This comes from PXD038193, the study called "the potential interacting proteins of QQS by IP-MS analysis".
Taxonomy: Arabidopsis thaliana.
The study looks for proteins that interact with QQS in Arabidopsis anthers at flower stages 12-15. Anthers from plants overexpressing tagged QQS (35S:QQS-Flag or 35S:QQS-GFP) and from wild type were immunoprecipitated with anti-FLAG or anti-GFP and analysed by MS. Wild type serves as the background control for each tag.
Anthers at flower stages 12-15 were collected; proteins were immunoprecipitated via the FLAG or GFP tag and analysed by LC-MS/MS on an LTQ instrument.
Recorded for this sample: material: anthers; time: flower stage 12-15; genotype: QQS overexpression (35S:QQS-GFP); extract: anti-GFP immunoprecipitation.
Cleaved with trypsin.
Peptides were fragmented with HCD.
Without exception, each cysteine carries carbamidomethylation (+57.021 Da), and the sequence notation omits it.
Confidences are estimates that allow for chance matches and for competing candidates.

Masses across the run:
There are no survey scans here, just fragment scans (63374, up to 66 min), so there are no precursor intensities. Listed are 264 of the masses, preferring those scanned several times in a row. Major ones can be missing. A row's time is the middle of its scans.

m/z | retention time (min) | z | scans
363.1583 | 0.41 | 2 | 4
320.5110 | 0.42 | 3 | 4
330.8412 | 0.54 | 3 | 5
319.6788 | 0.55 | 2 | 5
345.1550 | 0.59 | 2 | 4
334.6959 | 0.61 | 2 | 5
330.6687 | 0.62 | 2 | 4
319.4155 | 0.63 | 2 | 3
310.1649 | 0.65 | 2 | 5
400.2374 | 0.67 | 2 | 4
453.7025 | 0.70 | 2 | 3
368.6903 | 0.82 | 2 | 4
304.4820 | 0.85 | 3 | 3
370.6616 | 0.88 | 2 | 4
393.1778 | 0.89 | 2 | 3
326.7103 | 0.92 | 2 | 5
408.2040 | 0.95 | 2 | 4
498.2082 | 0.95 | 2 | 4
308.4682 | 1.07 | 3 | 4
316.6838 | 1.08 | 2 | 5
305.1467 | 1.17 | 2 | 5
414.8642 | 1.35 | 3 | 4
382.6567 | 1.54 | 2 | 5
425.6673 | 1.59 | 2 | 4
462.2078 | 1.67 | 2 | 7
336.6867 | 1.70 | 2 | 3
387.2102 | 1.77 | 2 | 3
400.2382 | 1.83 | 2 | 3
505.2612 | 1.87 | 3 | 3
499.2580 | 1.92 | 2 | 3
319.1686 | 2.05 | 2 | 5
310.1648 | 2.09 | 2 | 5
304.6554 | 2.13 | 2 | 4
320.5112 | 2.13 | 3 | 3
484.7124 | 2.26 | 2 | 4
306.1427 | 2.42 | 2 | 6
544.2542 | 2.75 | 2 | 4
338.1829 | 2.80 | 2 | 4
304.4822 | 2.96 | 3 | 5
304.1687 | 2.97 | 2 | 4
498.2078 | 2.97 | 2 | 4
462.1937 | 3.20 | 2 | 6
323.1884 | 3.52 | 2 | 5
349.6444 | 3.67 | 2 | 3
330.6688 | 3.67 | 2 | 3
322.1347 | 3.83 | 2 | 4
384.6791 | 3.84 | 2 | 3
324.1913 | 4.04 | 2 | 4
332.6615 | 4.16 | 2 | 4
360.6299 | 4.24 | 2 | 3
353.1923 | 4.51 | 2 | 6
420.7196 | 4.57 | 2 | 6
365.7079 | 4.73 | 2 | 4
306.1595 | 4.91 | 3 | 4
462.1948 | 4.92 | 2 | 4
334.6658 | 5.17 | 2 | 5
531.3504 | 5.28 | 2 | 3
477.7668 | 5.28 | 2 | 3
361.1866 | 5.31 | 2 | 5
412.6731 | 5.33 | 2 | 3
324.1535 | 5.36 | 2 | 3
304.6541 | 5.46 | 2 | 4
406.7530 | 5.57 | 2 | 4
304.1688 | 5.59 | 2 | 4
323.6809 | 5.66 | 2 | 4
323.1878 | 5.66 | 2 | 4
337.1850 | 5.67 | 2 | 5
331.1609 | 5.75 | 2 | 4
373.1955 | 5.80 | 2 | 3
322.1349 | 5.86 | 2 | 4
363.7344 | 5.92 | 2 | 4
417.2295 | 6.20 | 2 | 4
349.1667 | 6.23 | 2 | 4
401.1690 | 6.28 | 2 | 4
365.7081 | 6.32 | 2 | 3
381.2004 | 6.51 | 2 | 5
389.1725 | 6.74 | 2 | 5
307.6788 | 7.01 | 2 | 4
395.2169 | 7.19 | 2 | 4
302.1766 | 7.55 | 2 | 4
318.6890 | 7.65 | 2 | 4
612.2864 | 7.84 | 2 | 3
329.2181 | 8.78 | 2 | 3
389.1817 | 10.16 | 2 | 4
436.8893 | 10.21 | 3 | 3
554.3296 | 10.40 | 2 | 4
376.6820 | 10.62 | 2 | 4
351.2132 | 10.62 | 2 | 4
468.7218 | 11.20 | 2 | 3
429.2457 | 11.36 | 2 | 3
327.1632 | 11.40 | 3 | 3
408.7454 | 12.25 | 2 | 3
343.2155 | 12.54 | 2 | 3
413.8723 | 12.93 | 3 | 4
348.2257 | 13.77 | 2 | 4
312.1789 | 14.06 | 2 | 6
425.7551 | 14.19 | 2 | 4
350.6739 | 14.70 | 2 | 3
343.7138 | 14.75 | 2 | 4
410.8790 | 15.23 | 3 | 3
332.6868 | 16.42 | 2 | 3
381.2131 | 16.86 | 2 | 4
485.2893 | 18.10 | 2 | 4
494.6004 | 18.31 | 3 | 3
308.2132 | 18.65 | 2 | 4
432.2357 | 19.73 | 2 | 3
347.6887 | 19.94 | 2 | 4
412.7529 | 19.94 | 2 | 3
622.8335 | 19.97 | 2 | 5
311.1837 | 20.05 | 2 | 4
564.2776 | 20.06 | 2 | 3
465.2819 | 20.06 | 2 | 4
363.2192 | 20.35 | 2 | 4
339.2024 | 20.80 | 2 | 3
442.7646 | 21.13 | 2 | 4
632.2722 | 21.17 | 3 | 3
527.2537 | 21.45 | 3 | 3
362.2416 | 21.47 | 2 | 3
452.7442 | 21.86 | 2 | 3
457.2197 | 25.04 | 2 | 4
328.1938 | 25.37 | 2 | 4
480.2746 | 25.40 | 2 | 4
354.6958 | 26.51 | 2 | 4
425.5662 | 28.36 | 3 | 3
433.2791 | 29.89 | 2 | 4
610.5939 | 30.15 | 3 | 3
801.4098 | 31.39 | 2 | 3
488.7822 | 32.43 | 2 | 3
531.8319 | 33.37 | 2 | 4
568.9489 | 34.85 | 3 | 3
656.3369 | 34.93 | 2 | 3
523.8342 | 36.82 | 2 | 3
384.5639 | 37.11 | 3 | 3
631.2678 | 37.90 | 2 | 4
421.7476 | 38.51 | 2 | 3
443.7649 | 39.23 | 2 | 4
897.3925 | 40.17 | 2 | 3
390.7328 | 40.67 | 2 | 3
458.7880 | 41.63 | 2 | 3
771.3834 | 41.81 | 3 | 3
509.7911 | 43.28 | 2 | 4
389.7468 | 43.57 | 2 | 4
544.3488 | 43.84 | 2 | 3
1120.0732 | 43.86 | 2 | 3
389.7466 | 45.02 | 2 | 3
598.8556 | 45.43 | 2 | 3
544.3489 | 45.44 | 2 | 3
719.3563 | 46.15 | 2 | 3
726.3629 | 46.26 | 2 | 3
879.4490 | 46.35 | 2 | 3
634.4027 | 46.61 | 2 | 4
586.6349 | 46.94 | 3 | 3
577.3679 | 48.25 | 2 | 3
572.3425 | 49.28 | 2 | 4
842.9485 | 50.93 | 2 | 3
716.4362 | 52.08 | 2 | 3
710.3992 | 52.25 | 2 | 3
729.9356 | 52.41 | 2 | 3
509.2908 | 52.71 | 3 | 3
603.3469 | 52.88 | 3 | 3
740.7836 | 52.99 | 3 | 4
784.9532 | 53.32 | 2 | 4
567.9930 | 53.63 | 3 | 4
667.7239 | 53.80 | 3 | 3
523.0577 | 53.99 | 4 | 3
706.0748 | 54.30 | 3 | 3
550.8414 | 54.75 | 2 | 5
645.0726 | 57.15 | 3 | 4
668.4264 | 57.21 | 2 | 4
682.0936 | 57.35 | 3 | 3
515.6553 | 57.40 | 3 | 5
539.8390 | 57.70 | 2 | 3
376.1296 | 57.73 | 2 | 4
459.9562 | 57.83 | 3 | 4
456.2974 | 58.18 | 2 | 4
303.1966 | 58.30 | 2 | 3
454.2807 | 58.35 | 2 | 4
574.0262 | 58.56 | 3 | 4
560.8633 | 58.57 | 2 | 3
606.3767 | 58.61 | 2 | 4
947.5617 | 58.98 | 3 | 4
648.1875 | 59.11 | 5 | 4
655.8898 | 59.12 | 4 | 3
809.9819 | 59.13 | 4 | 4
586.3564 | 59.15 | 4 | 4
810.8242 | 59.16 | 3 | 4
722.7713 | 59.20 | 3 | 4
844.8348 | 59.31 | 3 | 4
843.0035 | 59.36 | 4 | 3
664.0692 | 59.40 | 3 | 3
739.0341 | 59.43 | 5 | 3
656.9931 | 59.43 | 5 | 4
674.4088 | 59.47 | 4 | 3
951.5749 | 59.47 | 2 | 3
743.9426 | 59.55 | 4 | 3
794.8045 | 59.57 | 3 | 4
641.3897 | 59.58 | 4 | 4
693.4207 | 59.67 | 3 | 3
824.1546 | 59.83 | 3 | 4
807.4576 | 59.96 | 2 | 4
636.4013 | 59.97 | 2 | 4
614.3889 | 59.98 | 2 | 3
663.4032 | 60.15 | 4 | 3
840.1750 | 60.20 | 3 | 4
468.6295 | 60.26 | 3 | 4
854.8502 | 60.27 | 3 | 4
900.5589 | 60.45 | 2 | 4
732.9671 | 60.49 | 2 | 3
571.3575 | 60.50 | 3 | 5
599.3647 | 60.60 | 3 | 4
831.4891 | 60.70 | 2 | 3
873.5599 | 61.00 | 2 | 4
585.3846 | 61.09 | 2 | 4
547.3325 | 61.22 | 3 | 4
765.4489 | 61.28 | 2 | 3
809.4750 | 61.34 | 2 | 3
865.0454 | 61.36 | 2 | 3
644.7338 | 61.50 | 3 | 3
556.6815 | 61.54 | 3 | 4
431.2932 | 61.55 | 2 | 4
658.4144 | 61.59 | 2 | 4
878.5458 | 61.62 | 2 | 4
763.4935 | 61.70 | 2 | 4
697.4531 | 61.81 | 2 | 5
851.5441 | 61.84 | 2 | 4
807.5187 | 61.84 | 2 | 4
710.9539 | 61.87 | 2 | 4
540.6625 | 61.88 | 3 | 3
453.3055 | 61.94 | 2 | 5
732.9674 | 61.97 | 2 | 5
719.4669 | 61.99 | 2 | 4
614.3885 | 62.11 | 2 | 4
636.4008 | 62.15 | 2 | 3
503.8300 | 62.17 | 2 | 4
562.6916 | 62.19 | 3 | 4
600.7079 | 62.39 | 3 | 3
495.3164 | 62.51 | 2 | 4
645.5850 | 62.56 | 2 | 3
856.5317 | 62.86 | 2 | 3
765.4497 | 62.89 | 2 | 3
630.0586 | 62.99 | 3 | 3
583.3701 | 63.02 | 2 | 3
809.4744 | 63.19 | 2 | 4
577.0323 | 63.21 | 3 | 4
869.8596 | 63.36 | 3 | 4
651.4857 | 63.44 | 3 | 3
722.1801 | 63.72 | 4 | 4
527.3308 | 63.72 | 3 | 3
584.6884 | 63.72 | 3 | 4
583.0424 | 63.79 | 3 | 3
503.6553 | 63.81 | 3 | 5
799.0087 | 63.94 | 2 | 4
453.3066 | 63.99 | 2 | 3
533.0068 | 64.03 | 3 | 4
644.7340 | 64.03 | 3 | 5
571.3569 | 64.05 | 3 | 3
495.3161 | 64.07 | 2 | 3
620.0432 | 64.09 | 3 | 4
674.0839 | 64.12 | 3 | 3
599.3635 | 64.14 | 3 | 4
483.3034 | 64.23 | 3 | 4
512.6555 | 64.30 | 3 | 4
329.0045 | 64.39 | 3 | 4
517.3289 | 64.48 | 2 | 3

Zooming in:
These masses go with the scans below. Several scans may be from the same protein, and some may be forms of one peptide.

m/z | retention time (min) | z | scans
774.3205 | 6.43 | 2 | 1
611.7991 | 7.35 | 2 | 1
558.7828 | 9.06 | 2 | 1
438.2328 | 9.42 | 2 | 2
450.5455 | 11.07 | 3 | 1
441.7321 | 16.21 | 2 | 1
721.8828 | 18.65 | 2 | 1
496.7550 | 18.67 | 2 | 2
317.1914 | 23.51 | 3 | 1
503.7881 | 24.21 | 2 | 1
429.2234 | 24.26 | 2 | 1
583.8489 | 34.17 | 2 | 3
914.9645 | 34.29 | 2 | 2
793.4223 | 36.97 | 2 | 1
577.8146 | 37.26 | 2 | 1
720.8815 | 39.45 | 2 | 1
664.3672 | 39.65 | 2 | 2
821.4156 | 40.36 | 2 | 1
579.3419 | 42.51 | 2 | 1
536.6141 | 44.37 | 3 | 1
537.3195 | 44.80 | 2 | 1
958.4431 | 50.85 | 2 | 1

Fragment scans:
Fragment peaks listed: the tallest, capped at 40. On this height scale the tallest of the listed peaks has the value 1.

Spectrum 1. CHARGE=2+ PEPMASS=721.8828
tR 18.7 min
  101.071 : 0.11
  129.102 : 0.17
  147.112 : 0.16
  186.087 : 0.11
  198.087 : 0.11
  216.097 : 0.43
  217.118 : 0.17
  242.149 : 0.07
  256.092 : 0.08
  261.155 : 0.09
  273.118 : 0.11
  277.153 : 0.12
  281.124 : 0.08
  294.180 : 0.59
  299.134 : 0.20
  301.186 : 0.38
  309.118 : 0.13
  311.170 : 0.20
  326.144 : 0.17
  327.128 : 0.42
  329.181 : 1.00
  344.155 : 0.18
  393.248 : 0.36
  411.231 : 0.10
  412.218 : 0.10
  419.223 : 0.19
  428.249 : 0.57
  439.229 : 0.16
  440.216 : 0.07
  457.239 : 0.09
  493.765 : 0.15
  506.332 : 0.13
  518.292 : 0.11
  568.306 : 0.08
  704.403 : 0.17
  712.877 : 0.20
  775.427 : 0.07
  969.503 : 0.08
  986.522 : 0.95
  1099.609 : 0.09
Proposed sequence: QGSALPNGTVVSANK
How sure: 99%
Source protein: Probable histone-arginine methyltransferase 1.4 (PRMT14, A3KPF2)
Annotated peaks:
y1	147.112
y2	261.155
y4	419.223
y5	518.292
y8	775.427
y10	986.522
y10^2+	493.765
y11	1099.609
b2	186.087
b3	273.118
b4	344.155
b5	457.239
y1-18	129.102
y10-17	969.503
b3-17	256.092
b4-18	326.144
b4-17	327.128
b5-18	439.229
b5-17	440.216
a1	101.071
precursor-18^2+	712.877
GSA-18 internal	198.087
GSA internal	216.097
GSAL internal	329.181
PNGTVV internal	568.306

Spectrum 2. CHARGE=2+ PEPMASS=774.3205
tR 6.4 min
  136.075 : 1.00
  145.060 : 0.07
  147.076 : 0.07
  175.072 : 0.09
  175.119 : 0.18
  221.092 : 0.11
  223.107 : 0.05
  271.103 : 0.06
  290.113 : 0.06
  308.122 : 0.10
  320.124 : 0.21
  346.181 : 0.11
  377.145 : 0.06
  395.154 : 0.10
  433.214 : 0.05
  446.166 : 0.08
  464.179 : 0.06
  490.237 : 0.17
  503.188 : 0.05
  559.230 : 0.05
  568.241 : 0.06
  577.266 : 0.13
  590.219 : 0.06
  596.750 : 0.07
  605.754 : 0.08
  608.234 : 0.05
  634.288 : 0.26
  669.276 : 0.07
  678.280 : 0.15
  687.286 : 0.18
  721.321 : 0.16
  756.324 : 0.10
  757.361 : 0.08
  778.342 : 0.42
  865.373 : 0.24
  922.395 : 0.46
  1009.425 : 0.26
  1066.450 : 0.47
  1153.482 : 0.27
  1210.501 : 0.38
Proposed sequence: SSYGSGSGSGSGSGSGNR
How sure: 99%
Source protein: 29 kDa ribonucleoprotein, chloroplastic (CP29A, Q43349)
Annotated peaks:
y1	175.119
y3	346.181
y4	433.214
y5	490.237
y6	577.266
y7	634.288
y8	721.321
y9	778.342
y10	865.373
y11	922.395
y12	1009.425
y13	1066.450
y14	1153.482
y15	1210.501
y15^2+	605.754
y16^2+	687.286
b2	175.072
b4	395.154
y14-18^2+	568.241
y15-18^2+	596.750
y16-18^2+	678.280
b3-18	320.124
b4-18	377.145
b5-18	464.179
b7-18	608.234
a2	147.076
GS internal	145.060
YG internal	221.092
SYG-18 internal	290.113
SYG internal	308.122
imm Y	136.075

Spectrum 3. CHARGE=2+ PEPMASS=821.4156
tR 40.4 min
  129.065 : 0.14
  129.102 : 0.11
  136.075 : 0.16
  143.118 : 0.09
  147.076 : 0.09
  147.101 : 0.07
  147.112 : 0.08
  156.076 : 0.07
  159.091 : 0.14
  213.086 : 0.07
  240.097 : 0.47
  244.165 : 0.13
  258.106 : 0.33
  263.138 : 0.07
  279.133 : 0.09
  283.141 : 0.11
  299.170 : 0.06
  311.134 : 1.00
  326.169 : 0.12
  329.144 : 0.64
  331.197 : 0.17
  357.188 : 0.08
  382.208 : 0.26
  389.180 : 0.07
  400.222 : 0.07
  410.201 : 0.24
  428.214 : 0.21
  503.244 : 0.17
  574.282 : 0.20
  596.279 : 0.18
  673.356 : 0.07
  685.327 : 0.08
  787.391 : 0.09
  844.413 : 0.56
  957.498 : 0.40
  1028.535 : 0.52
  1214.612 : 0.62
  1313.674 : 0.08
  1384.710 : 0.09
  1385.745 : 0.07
Proposed sequence: EQAVWALGNVAGDSPK
How sure: 99%
Source protein: Importin subunit alpha-6 (IMPA6, Q9FWY7) (or a close relative)
Annotated peaks:
y1	147.112
y2	244.165
y3	331.197
y5	503.244
y6	574.282
y7	673.356
y8	787.391
y9	844.413
y10	957.498
y11	1028.535
y12	1214.612
y13	1313.674
y14	1384.710
b2	258.106
b3	329.144
b4	428.214
b6	685.327
y1-18	129.102
b2-18	240.097
b3-18	311.134
b4-18	410.201
b5-18	596.279
AG internal	129.065
QAV internal	299.170
AVW internal	357.188
imm W	159.091

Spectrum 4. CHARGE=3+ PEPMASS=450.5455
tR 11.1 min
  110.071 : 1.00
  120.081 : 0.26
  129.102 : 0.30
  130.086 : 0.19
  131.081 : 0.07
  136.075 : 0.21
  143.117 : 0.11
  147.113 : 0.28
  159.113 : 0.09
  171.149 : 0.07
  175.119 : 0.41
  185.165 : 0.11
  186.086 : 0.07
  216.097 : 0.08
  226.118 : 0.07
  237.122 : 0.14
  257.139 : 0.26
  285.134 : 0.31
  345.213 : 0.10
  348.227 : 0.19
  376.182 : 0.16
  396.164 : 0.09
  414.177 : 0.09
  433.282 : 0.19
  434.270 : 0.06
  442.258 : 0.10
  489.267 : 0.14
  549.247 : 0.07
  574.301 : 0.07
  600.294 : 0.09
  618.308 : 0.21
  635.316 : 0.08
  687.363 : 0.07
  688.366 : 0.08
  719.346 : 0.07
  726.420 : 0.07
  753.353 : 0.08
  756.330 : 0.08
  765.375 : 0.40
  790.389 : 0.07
Proposed sequence: TGTYHAAVMENR
How sure: 90%
Source protein: Probable histone-arginine methyltransferase 1.4 (PRMT14, A3KPF2)
Annotated peaks:
y1	175.119
y4	549.247
y6	719.346
y7	790.389
a2	131.081
imm H	110.071
imm Y	136.075

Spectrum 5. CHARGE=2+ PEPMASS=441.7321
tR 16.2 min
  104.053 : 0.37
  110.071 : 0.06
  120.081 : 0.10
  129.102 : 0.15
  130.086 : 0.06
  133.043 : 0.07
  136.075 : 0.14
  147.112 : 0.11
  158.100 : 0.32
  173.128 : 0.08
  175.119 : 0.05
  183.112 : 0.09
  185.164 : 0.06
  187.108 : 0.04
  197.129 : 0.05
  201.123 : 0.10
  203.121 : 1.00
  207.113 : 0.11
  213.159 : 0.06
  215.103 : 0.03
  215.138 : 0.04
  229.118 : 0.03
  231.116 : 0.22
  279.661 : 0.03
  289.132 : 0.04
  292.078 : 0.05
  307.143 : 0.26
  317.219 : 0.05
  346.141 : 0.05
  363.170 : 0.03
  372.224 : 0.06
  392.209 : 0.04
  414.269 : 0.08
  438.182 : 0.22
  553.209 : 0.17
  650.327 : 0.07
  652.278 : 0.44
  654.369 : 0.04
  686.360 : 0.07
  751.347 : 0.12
Proposed sequence: VSESYGLK
How sure: 80%
Source protein: Uncharacterized aarF domain-containing protein kinase At5g05200, chloroplastic (At5g05200, Q9ASX5), if the peptide is right
Annotated peaks:
y1	147.112
y3	317.219
b2	187.108
y1-18	129.102
y1-17	130.086
imm Y	136.075

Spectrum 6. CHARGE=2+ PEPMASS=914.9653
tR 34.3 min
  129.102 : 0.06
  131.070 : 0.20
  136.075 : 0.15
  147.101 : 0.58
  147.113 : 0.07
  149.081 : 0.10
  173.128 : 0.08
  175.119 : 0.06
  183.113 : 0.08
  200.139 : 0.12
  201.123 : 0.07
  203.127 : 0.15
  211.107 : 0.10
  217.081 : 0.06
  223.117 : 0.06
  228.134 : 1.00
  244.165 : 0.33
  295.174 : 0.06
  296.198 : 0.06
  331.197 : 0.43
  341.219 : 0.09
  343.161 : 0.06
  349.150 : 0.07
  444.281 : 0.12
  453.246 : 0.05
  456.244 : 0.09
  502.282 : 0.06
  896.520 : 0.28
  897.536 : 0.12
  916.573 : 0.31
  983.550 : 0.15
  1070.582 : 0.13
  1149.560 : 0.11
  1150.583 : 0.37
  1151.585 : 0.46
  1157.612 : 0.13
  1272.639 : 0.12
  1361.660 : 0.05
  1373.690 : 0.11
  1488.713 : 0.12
Proposed sequence: LNIDTDSSSPQNIISPK
How sure: 99%
Source protein: Nodulin/glutamine synthase-like protein (NODGS, F4J9A0)
Annotated peaks:
y1	147.113
y2	244.165
y3	331.197
y4	444.281
y8	896.520
y9	983.550
y10	1070.582
y11	1157.612
y12	1272.639
y13	1373.690
y14	1488.713
b2	228.134
b3	341.219
b4	456.244
y1-18	129.102
b2-17	211.107
a2	200.139
IS-28 internal	173.128
IS-18 internal	183.113
IS internal	201.123
DT internal	217.081
NID internal	343.161
PQNI internal	453.246

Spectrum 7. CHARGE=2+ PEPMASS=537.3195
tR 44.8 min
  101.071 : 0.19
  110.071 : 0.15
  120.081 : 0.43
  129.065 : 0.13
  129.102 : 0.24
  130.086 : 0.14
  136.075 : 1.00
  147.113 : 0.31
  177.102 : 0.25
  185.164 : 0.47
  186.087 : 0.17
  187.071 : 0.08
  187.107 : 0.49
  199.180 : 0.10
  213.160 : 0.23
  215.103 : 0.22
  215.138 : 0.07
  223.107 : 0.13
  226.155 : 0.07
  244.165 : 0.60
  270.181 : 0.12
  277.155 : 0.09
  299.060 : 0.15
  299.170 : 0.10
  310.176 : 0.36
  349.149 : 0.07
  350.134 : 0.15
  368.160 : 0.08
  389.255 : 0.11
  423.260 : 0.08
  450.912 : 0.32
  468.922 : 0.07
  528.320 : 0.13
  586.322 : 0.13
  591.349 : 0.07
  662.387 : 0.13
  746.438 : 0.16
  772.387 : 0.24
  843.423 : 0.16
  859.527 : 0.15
Proposed sequence: QGLLATFVPK
How sure: 99%
Source protein: Nodulin/glutamine synthase-like protein (NODGS, F4J9A0)
Annotated peaks:
y1	147.113
y2	244.165
y5	591.349
y6	662.387
b2	186.087
b3	299.170
y1-18	129.102
y1-17	130.086
y2-18	226.155
a1	101.071
precursor-18^2+	528.320
imm F	120.081

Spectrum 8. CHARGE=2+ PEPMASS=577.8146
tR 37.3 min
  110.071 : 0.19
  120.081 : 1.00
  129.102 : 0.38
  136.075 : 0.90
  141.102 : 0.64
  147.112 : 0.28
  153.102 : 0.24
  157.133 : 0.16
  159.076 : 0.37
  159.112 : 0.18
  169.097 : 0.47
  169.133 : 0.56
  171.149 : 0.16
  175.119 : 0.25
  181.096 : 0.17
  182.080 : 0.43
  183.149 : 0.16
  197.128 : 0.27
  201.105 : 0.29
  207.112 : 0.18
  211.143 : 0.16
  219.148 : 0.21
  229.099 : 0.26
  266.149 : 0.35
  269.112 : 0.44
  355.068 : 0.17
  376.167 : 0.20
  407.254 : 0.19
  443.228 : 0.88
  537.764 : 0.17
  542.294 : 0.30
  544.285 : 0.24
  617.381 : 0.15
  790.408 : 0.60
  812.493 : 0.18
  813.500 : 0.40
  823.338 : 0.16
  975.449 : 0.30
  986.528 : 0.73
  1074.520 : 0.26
Proposed sequence: APPVPFEEIR
How sure: 99%
Source protein: Uncharacterized aarF domain-containing protein kinase At5g05200, chloroplastic (At5g05200, Q9ASX5)
Annotated peaks:
y1	175.119
y6	790.408
y8	986.528
y9^2+	542.294
b2	169.097
b3	266.149
a2	141.102
imm F	120.081

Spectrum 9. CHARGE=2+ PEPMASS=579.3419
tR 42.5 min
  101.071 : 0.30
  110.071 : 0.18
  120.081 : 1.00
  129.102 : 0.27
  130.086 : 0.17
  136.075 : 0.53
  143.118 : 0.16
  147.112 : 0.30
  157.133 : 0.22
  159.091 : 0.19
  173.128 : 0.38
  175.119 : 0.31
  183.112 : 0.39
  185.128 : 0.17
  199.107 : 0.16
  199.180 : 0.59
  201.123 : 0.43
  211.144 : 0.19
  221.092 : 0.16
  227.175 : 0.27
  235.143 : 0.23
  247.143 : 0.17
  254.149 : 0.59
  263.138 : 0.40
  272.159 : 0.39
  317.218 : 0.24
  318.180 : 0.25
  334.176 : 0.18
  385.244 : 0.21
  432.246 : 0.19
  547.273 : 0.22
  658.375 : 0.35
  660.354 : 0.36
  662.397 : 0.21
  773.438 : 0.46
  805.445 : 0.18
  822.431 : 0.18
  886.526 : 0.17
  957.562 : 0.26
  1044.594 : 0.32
Proposed sequence: ISALLIDDGLK
How sure: 99%
Source protein: Nodulin/glutamine synthase-like protein (NODGS, F4J9A0)
Annotated peaks:
y1	147.112
y3	317.218
y4	432.246
y5	547.273
y6	660.354
y7	773.438
y8	886.526
y9	957.562
y10	1044.594
b2	201.123
b3	272.159
b4	385.244
y1-18	129.102
y1-17	130.086
b2-18	183.112
b3-18	254.149
a2	173.128
AL-28 internal	157.133
AL internal	185.128
LL-28 internal	199.180
LL internal	227.175

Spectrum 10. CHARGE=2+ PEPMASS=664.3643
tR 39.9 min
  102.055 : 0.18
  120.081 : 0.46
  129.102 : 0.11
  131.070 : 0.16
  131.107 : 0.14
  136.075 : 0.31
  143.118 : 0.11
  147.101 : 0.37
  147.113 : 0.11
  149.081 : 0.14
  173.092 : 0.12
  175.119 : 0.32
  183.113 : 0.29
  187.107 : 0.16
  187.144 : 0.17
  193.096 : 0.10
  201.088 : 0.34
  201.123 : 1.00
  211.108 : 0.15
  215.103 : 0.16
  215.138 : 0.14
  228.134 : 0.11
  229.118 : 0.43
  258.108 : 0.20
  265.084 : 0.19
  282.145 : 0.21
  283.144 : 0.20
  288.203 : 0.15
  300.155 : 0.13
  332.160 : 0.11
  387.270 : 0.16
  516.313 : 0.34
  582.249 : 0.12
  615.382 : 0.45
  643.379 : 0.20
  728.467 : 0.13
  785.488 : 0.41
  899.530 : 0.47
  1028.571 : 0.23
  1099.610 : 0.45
Proposed sequence: EVAENGLVEVLR
How sure: 99%
Source protein: Nodulin/glutamine synthase-like protein (NODGS, F4J9A0)
Annotated peaks:
y1	175.119
y2	288.203
y3	387.270
y4	516.313
y5	615.382
y6	728.467
y7	785.488
y8	899.530
y9	1028.571
y10	1099.610
b2	229.118
b3	300.155
b2-18	211.108
b3-18	282.145
b6-18	582.249
a1	102.055
a2	201.123
AE-28 internal	173.092
AE internal	201.088

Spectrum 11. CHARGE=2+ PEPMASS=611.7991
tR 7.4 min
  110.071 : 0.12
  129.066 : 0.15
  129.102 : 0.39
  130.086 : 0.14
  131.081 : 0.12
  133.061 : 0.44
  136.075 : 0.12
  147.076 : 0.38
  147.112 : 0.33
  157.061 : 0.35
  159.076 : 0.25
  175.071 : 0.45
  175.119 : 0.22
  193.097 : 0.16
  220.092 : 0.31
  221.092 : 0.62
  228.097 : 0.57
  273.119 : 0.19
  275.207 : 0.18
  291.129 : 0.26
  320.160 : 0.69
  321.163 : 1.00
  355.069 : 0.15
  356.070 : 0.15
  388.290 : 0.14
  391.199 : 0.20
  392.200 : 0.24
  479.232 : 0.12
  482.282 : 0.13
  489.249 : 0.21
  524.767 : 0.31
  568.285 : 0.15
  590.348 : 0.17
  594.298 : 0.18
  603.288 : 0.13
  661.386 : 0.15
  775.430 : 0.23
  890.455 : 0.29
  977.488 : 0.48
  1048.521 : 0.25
Proposed sequence: SSASDNASDLKK
How sure: 99%
Source protein: ATP synthase gamma chain 1, chloroplastic (ATPC1, Q01908)
Annotated peaks:
y1	147.112
y2	275.207
y3	388.290
y5	590.348
y6	661.386
y7	775.430
y8	890.455
y9	977.488
y9^2+	489.249
y10	1048.521
y10^2+	524.767
y11^2+	568.285
b2	175.071
y1-18	129.102
y1-17	130.086
b2-18	157.061
b3-18	228.097
a2	147.076
precursor-17^2+	603.288
SA-28 internal	131.081
SA internal	159.076
NAS internal	273.119

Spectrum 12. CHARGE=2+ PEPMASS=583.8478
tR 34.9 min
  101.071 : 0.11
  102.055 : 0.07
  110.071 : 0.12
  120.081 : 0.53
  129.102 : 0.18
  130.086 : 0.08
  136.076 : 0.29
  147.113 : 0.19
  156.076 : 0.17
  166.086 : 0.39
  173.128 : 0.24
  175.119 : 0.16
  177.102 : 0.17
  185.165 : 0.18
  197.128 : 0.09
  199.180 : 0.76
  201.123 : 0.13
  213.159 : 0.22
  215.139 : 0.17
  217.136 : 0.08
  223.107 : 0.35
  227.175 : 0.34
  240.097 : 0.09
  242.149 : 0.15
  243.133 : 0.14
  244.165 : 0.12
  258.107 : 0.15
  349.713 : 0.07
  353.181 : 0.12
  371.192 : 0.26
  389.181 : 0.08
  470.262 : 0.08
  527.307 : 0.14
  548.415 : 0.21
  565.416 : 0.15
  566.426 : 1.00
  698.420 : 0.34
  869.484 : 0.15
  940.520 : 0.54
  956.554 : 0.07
Proposed sequence: LIAGNPLLAER
How sure: 99%
Source protein: Probable histone-arginine methyltransferase 1.4 (PRMT14, A3KPF2)
Annotated peaks:
y1	175.119
y6	698.420
y6^2+	349.713
y8	869.484
y9	940.520
y10^2+	527.307
b2	227.175
a2	199.180
IAG internal	242.149
imm E	102.055

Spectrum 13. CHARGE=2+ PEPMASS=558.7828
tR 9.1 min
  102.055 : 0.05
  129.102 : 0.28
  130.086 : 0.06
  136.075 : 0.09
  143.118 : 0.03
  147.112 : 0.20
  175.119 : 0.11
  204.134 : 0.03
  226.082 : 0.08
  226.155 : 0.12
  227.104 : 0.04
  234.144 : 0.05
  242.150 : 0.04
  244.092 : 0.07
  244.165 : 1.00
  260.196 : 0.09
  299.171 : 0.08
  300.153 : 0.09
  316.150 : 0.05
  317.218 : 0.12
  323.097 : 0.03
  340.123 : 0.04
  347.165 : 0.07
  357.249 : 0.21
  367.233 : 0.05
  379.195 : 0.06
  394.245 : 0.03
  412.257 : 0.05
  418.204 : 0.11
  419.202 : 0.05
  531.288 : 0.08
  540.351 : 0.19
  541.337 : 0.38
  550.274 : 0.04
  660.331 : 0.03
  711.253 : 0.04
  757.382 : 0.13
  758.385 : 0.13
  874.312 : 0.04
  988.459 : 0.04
Proposed sequence: KAEVEYYSK
How sure: 90%
Source protein: Nodulin/glutamine synthase-like protein (NODGS, F4J9A0)
Annotated peaks:
y1	147.112
y2	234.144
y8	988.459
y1-18	129.102
y1-17	130.086
y3-18	379.195
precursor-17^2+	550.274
imm E	102.055
imm Y	136.075
Likely co-fragmented peptide: ENNPELAGDR [z=2] - y1 175.119, b2 244.092, y3 347.165, y4 418.204, y5 531.288, y6 660.331, y7 757.382

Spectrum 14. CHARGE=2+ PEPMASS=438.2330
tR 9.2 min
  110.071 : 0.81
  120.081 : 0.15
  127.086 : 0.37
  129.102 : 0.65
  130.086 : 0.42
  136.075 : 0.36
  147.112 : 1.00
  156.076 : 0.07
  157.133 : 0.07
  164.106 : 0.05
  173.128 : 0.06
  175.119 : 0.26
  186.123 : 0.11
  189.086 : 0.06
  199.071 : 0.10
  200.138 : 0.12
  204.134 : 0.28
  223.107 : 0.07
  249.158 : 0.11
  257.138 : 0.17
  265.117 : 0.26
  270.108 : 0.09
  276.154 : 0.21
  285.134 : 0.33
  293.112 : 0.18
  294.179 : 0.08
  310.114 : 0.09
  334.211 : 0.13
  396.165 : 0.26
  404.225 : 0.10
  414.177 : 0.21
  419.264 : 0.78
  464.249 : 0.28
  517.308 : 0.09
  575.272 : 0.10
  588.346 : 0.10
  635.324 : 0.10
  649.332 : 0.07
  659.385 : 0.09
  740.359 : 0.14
Proposed sequence: DTAAIASAR
How sure: 90%
Source protein: Arogenate dehydratase 3, chloroplastic (ADT3, Q9ZUY3) (or a close relative)
Annotated peaks:
y1	175.119
y4	404.225
y5	517.308
y6	588.346
y7	659.385
b2-18	199.071
b3-18	270.108
a2	189.086

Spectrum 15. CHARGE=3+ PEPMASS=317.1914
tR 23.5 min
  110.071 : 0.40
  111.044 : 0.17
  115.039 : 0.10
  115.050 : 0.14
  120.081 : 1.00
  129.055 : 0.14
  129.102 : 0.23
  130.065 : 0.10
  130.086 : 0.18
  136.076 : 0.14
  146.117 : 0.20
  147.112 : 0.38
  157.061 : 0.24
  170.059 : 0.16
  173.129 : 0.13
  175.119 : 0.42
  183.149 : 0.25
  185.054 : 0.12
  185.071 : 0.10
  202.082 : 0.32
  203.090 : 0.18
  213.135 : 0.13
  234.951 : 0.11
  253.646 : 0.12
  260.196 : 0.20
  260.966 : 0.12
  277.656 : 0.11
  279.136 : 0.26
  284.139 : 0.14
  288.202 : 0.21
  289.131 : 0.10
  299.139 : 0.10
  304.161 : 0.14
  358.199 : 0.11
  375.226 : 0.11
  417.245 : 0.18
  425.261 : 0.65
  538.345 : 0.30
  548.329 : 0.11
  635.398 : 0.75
Proposed sequence: LSNPLHLR
How sure: 99%
Source protein: Nodulin/glutamine synthase-like protein (NODGS, F4J9A0)
Annotated peaks:
y1	175.119
y2	288.202
y3	425.261
y3^2+	213.135
y4	538.345
y5	635.398
y6^2+	375.226
a2	173.129
imm H	110.071

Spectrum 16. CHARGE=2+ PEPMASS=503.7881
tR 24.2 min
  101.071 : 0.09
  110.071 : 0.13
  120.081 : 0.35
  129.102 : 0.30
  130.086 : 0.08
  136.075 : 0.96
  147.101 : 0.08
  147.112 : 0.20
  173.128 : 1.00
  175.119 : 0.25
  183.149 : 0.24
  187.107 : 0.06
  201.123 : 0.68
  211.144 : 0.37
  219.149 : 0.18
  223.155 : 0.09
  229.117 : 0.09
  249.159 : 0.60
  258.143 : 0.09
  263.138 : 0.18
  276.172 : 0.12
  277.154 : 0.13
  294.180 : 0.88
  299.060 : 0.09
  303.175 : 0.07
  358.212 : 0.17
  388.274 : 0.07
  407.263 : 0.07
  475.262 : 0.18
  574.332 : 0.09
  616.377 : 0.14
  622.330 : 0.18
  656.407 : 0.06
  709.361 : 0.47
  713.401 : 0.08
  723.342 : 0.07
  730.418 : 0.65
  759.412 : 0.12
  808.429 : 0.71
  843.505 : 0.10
Proposed sequence: YLNSQILR
How sure: 80%
Source protein: ATP synthase gamma chain 1, chloroplastic (ATPC1, Q01908) (or a close relative), if the peptide is right
Annotated peaks:
y1	175.119
y5	616.377
y6	730.418
y7	843.505
b2	277.154
a2	249.159
imm Q	101.071
imm Y	136.075

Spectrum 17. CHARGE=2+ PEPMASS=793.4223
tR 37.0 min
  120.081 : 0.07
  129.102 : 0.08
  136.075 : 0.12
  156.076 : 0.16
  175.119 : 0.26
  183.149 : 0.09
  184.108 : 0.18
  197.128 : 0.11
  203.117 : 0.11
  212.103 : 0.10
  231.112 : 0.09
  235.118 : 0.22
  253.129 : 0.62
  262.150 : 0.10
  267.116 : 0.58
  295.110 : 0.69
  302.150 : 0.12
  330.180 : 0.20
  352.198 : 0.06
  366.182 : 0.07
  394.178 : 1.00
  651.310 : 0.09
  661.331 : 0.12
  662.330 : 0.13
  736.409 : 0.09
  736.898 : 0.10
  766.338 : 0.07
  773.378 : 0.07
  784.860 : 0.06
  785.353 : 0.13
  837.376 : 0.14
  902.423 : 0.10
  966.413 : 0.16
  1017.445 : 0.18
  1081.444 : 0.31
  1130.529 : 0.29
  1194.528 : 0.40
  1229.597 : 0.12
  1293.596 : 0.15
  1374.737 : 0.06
Proposed sequence: NPPINEVVQSGVVPH
How sure: 80%
Source protein: Importin subunit alpha-6 (IMPA6, Q9FWY7), if the peptide is right
Annotated peaks:
y1	156.076
y2	253.129
y3	352.198
y13	1374.737
b2	212.103
y2-18	235.118
a2	184.108

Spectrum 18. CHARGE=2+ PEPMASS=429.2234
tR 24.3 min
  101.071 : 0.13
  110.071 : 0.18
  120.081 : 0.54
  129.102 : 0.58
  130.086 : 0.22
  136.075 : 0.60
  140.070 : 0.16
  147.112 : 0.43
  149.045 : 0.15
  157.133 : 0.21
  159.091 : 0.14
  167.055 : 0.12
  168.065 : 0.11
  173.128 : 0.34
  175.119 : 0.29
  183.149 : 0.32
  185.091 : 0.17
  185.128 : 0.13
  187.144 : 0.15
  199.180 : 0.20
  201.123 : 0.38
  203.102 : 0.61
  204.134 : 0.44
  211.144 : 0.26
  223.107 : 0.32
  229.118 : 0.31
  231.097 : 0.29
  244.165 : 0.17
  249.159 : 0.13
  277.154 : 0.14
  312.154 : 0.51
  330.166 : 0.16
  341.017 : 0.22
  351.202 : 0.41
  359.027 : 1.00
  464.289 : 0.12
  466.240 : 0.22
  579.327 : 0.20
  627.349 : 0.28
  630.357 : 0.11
Proposed sequence: TEYLFGK
How sure: 99%
Source protein: Xyloglucan endotransglucosylase/hydrolase protein 24 (XTH24, P24806)
Annotated peaks:
y1	147.112
y2	204.134
y3	351.202
y4	464.289
y5	627.349
b2	231.097
y1-18	129.102
y1-17	130.086
a2	203.102
imm F	120.081
imm Y	136.075

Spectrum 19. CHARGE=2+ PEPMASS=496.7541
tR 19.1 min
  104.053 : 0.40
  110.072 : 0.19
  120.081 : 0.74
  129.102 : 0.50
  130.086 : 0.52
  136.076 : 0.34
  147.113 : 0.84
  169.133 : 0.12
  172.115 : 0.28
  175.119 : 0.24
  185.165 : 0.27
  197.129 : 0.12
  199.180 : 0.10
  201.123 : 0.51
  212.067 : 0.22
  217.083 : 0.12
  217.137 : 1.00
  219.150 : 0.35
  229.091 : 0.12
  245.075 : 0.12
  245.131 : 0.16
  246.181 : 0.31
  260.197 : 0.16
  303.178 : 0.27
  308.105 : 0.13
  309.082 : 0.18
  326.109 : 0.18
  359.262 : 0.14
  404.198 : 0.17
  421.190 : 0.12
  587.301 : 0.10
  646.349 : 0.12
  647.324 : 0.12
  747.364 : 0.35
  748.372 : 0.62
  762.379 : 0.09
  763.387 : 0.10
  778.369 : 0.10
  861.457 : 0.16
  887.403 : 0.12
Proposed sequence: MLTEEELK
How sure: 99%
Source protein: DNA-directed RNA polymerases II and IV subunit 5A (NRPB5A, O81098)
Annotated peaks:
y1	147.113
y2	260.197
y5	647.324
y6	748.372
y7	861.457
b2	245.131
y1-18	129.102
y1-17	130.086
a2	217.137
imm M	104.053

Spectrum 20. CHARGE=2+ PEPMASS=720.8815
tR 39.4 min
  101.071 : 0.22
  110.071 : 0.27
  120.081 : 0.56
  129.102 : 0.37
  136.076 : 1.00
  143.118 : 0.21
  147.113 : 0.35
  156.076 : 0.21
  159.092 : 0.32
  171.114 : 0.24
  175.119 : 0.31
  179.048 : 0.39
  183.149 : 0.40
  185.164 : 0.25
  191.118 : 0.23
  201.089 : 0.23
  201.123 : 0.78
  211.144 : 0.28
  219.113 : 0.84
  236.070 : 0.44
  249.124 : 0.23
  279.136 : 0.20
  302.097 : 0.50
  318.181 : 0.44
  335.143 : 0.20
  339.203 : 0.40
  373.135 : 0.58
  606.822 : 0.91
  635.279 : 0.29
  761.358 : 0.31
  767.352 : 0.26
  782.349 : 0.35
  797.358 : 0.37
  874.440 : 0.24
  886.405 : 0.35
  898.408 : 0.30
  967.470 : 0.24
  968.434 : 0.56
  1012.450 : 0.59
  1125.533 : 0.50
Proposed sequence: DLPLQIHTGFGDK
How sure: 90%
Source protein: Nodulin/glutamine synthase-like protein (NODGS, F4J9A0)
Annotated peaks:
y1	147.113
y7	761.358
y8	874.440
y11^2+	606.822
y1-18	129.102
a2	201.123
PLQ internal	339.203
imm Q	101.071
imm H	110.071
imm F	120.081
Likely co-fragmented peptide: FAVLNTGIYECR [z=2] - y1 175.119, b2 219.113, b3 318.181, y6 797.358, y7 898.408, y8 1012.450, y9 1125.533

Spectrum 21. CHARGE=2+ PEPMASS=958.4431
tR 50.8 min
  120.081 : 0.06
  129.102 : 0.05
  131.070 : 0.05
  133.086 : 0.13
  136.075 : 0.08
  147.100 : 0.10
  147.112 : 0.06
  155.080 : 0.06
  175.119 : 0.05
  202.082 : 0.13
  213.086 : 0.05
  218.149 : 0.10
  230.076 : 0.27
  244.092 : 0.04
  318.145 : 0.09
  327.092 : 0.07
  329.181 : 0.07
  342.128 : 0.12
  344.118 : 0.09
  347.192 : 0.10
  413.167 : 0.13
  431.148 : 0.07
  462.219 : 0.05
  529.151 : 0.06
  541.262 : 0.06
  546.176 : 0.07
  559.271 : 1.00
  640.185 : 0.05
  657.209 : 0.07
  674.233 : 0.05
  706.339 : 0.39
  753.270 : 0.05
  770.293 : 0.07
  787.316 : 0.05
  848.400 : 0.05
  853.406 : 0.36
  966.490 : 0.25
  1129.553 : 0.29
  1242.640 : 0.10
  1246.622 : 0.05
Proposed sequence: NDNSDQLYIFFPDEAK
How sure: 99%
Source protein: DNA-directed RNA polymerases II and IV subunit 5A (NRPB5A, O81098)
Annotated peaks:
y1	147.112
y2	218.149
y3	347.192
y4	462.219
y5	559.271
y6	706.339
y7	853.406
y8	966.490
y9	1129.553
y10	1242.640
b2	230.076
b3	344.118
b4	431.148
b5	546.176
b6	674.233
b7	787.316
y1-18	129.102
y3-18	329.181
y5-18	541.262
b3-17	327.092
b5-17	529.151
b6-17	657.209
b7-17	770.293
a2	202.082
PD internal	213.086
DQ internal	244.092
PDE internal	342.128
PDEA internal	413.167
imm F	120.081
imm Y	136.075

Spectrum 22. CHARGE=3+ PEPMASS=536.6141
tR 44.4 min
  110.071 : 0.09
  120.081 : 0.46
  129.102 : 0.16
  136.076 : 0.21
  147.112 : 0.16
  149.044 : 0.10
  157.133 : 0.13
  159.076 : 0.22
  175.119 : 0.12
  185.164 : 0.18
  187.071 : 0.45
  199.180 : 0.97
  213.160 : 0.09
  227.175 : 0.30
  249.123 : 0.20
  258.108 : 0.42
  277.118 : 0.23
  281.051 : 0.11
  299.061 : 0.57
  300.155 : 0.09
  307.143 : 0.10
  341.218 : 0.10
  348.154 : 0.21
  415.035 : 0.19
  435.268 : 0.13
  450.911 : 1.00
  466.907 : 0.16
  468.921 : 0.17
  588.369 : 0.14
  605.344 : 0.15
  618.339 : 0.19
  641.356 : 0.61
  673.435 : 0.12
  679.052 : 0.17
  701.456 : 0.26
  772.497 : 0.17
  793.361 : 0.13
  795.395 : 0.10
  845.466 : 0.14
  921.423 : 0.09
Proposed sequence: LLFEALQYSHVCK
How sure: 90%
Source protein: Sedoheptulose-1,7-bisphosphatase, chloroplastic (At3g55800, P46283)
Annotated peaks:
y1	147.112
y2	307.143
y6	793.361
y7	921.423
b2	227.175
y1-18	129.102
a2	199.180
FEA internal	348.154
imm H	110.071
imm F	120.081
imm Y	136.076

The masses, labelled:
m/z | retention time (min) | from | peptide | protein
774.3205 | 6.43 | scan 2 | SSYGSGSGSGSGSGSGNR | CP29A
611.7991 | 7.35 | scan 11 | SSASDNASDLKK | ATPC1
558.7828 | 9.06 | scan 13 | KAEVEYYSK | NODGS
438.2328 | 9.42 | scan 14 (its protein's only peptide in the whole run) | DTAAIASAR | ADT3 (or a close relative) (rests on one peptide)
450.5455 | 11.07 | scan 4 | TGTYHAAVMENR | PRMT14
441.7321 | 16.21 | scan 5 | VSESYGLK (uncertain) | At5g05200, if the peptide is right
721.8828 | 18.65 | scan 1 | QGSALPNGTVVSANK | PRMT14
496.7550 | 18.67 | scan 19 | MLTEEELK | NRPB5A
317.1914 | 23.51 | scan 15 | LSNPLHLR | NODGS
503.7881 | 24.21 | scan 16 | YLNSQILR (uncertain) | ATPC1 (or a close relative), if the peptide is right
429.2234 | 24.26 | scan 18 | TEYLFGK | XTH24
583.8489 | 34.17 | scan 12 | LIAGNPLLAER | PRMT14
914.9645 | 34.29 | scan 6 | LNIDTDSSSPQNIISPK | NODGS
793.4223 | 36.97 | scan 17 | NPPINEVVQSGVVPH (uncertain) | IMPA6, if the peptide is right
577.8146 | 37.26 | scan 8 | APPVPFEEIR | At5g05200
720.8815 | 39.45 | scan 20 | DLPLQIHTGFGDK | NODGS
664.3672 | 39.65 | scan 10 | EVAENGLVEVLR | NODGS
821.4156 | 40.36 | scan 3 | EQAVWALGNVAGDSPK | IMPA6 (or a close relative)
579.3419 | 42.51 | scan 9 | ISALLIDDGLK | NODGS
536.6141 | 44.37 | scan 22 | LLFEALQYSHVCK | At3g55800
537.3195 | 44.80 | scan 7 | QGLLATFVPK | NODGS
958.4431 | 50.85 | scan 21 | NDNSDQLYIFFPDEAK | NRPB5A

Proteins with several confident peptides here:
- Scans 1, 4 and 12: 3 peptides of Probable histone-arginine methyltransferase 1.4 (PRMT14, A3KPF2). These scans cover residues 122-136, 171-182 and 227-237 of its 528 residues.
- Scans 6, 7, 9, 10, 13, 15 and 20: 7 peptides of Nodulin/glutamine synthase-like protein (NODGS, F4J9A0). These scans cover residues 95-105, 198-209, 237-249, 255-262, 390-406, 635-644 and 832-840 of its 852 residues.
- Scans 19 and 21: 2 peptides of DNA-directed RNA polymerases II and IV subunit 5A (NRPB5A, O81098). These scans cover residues 1-8 and 61-76 of its 205 residues.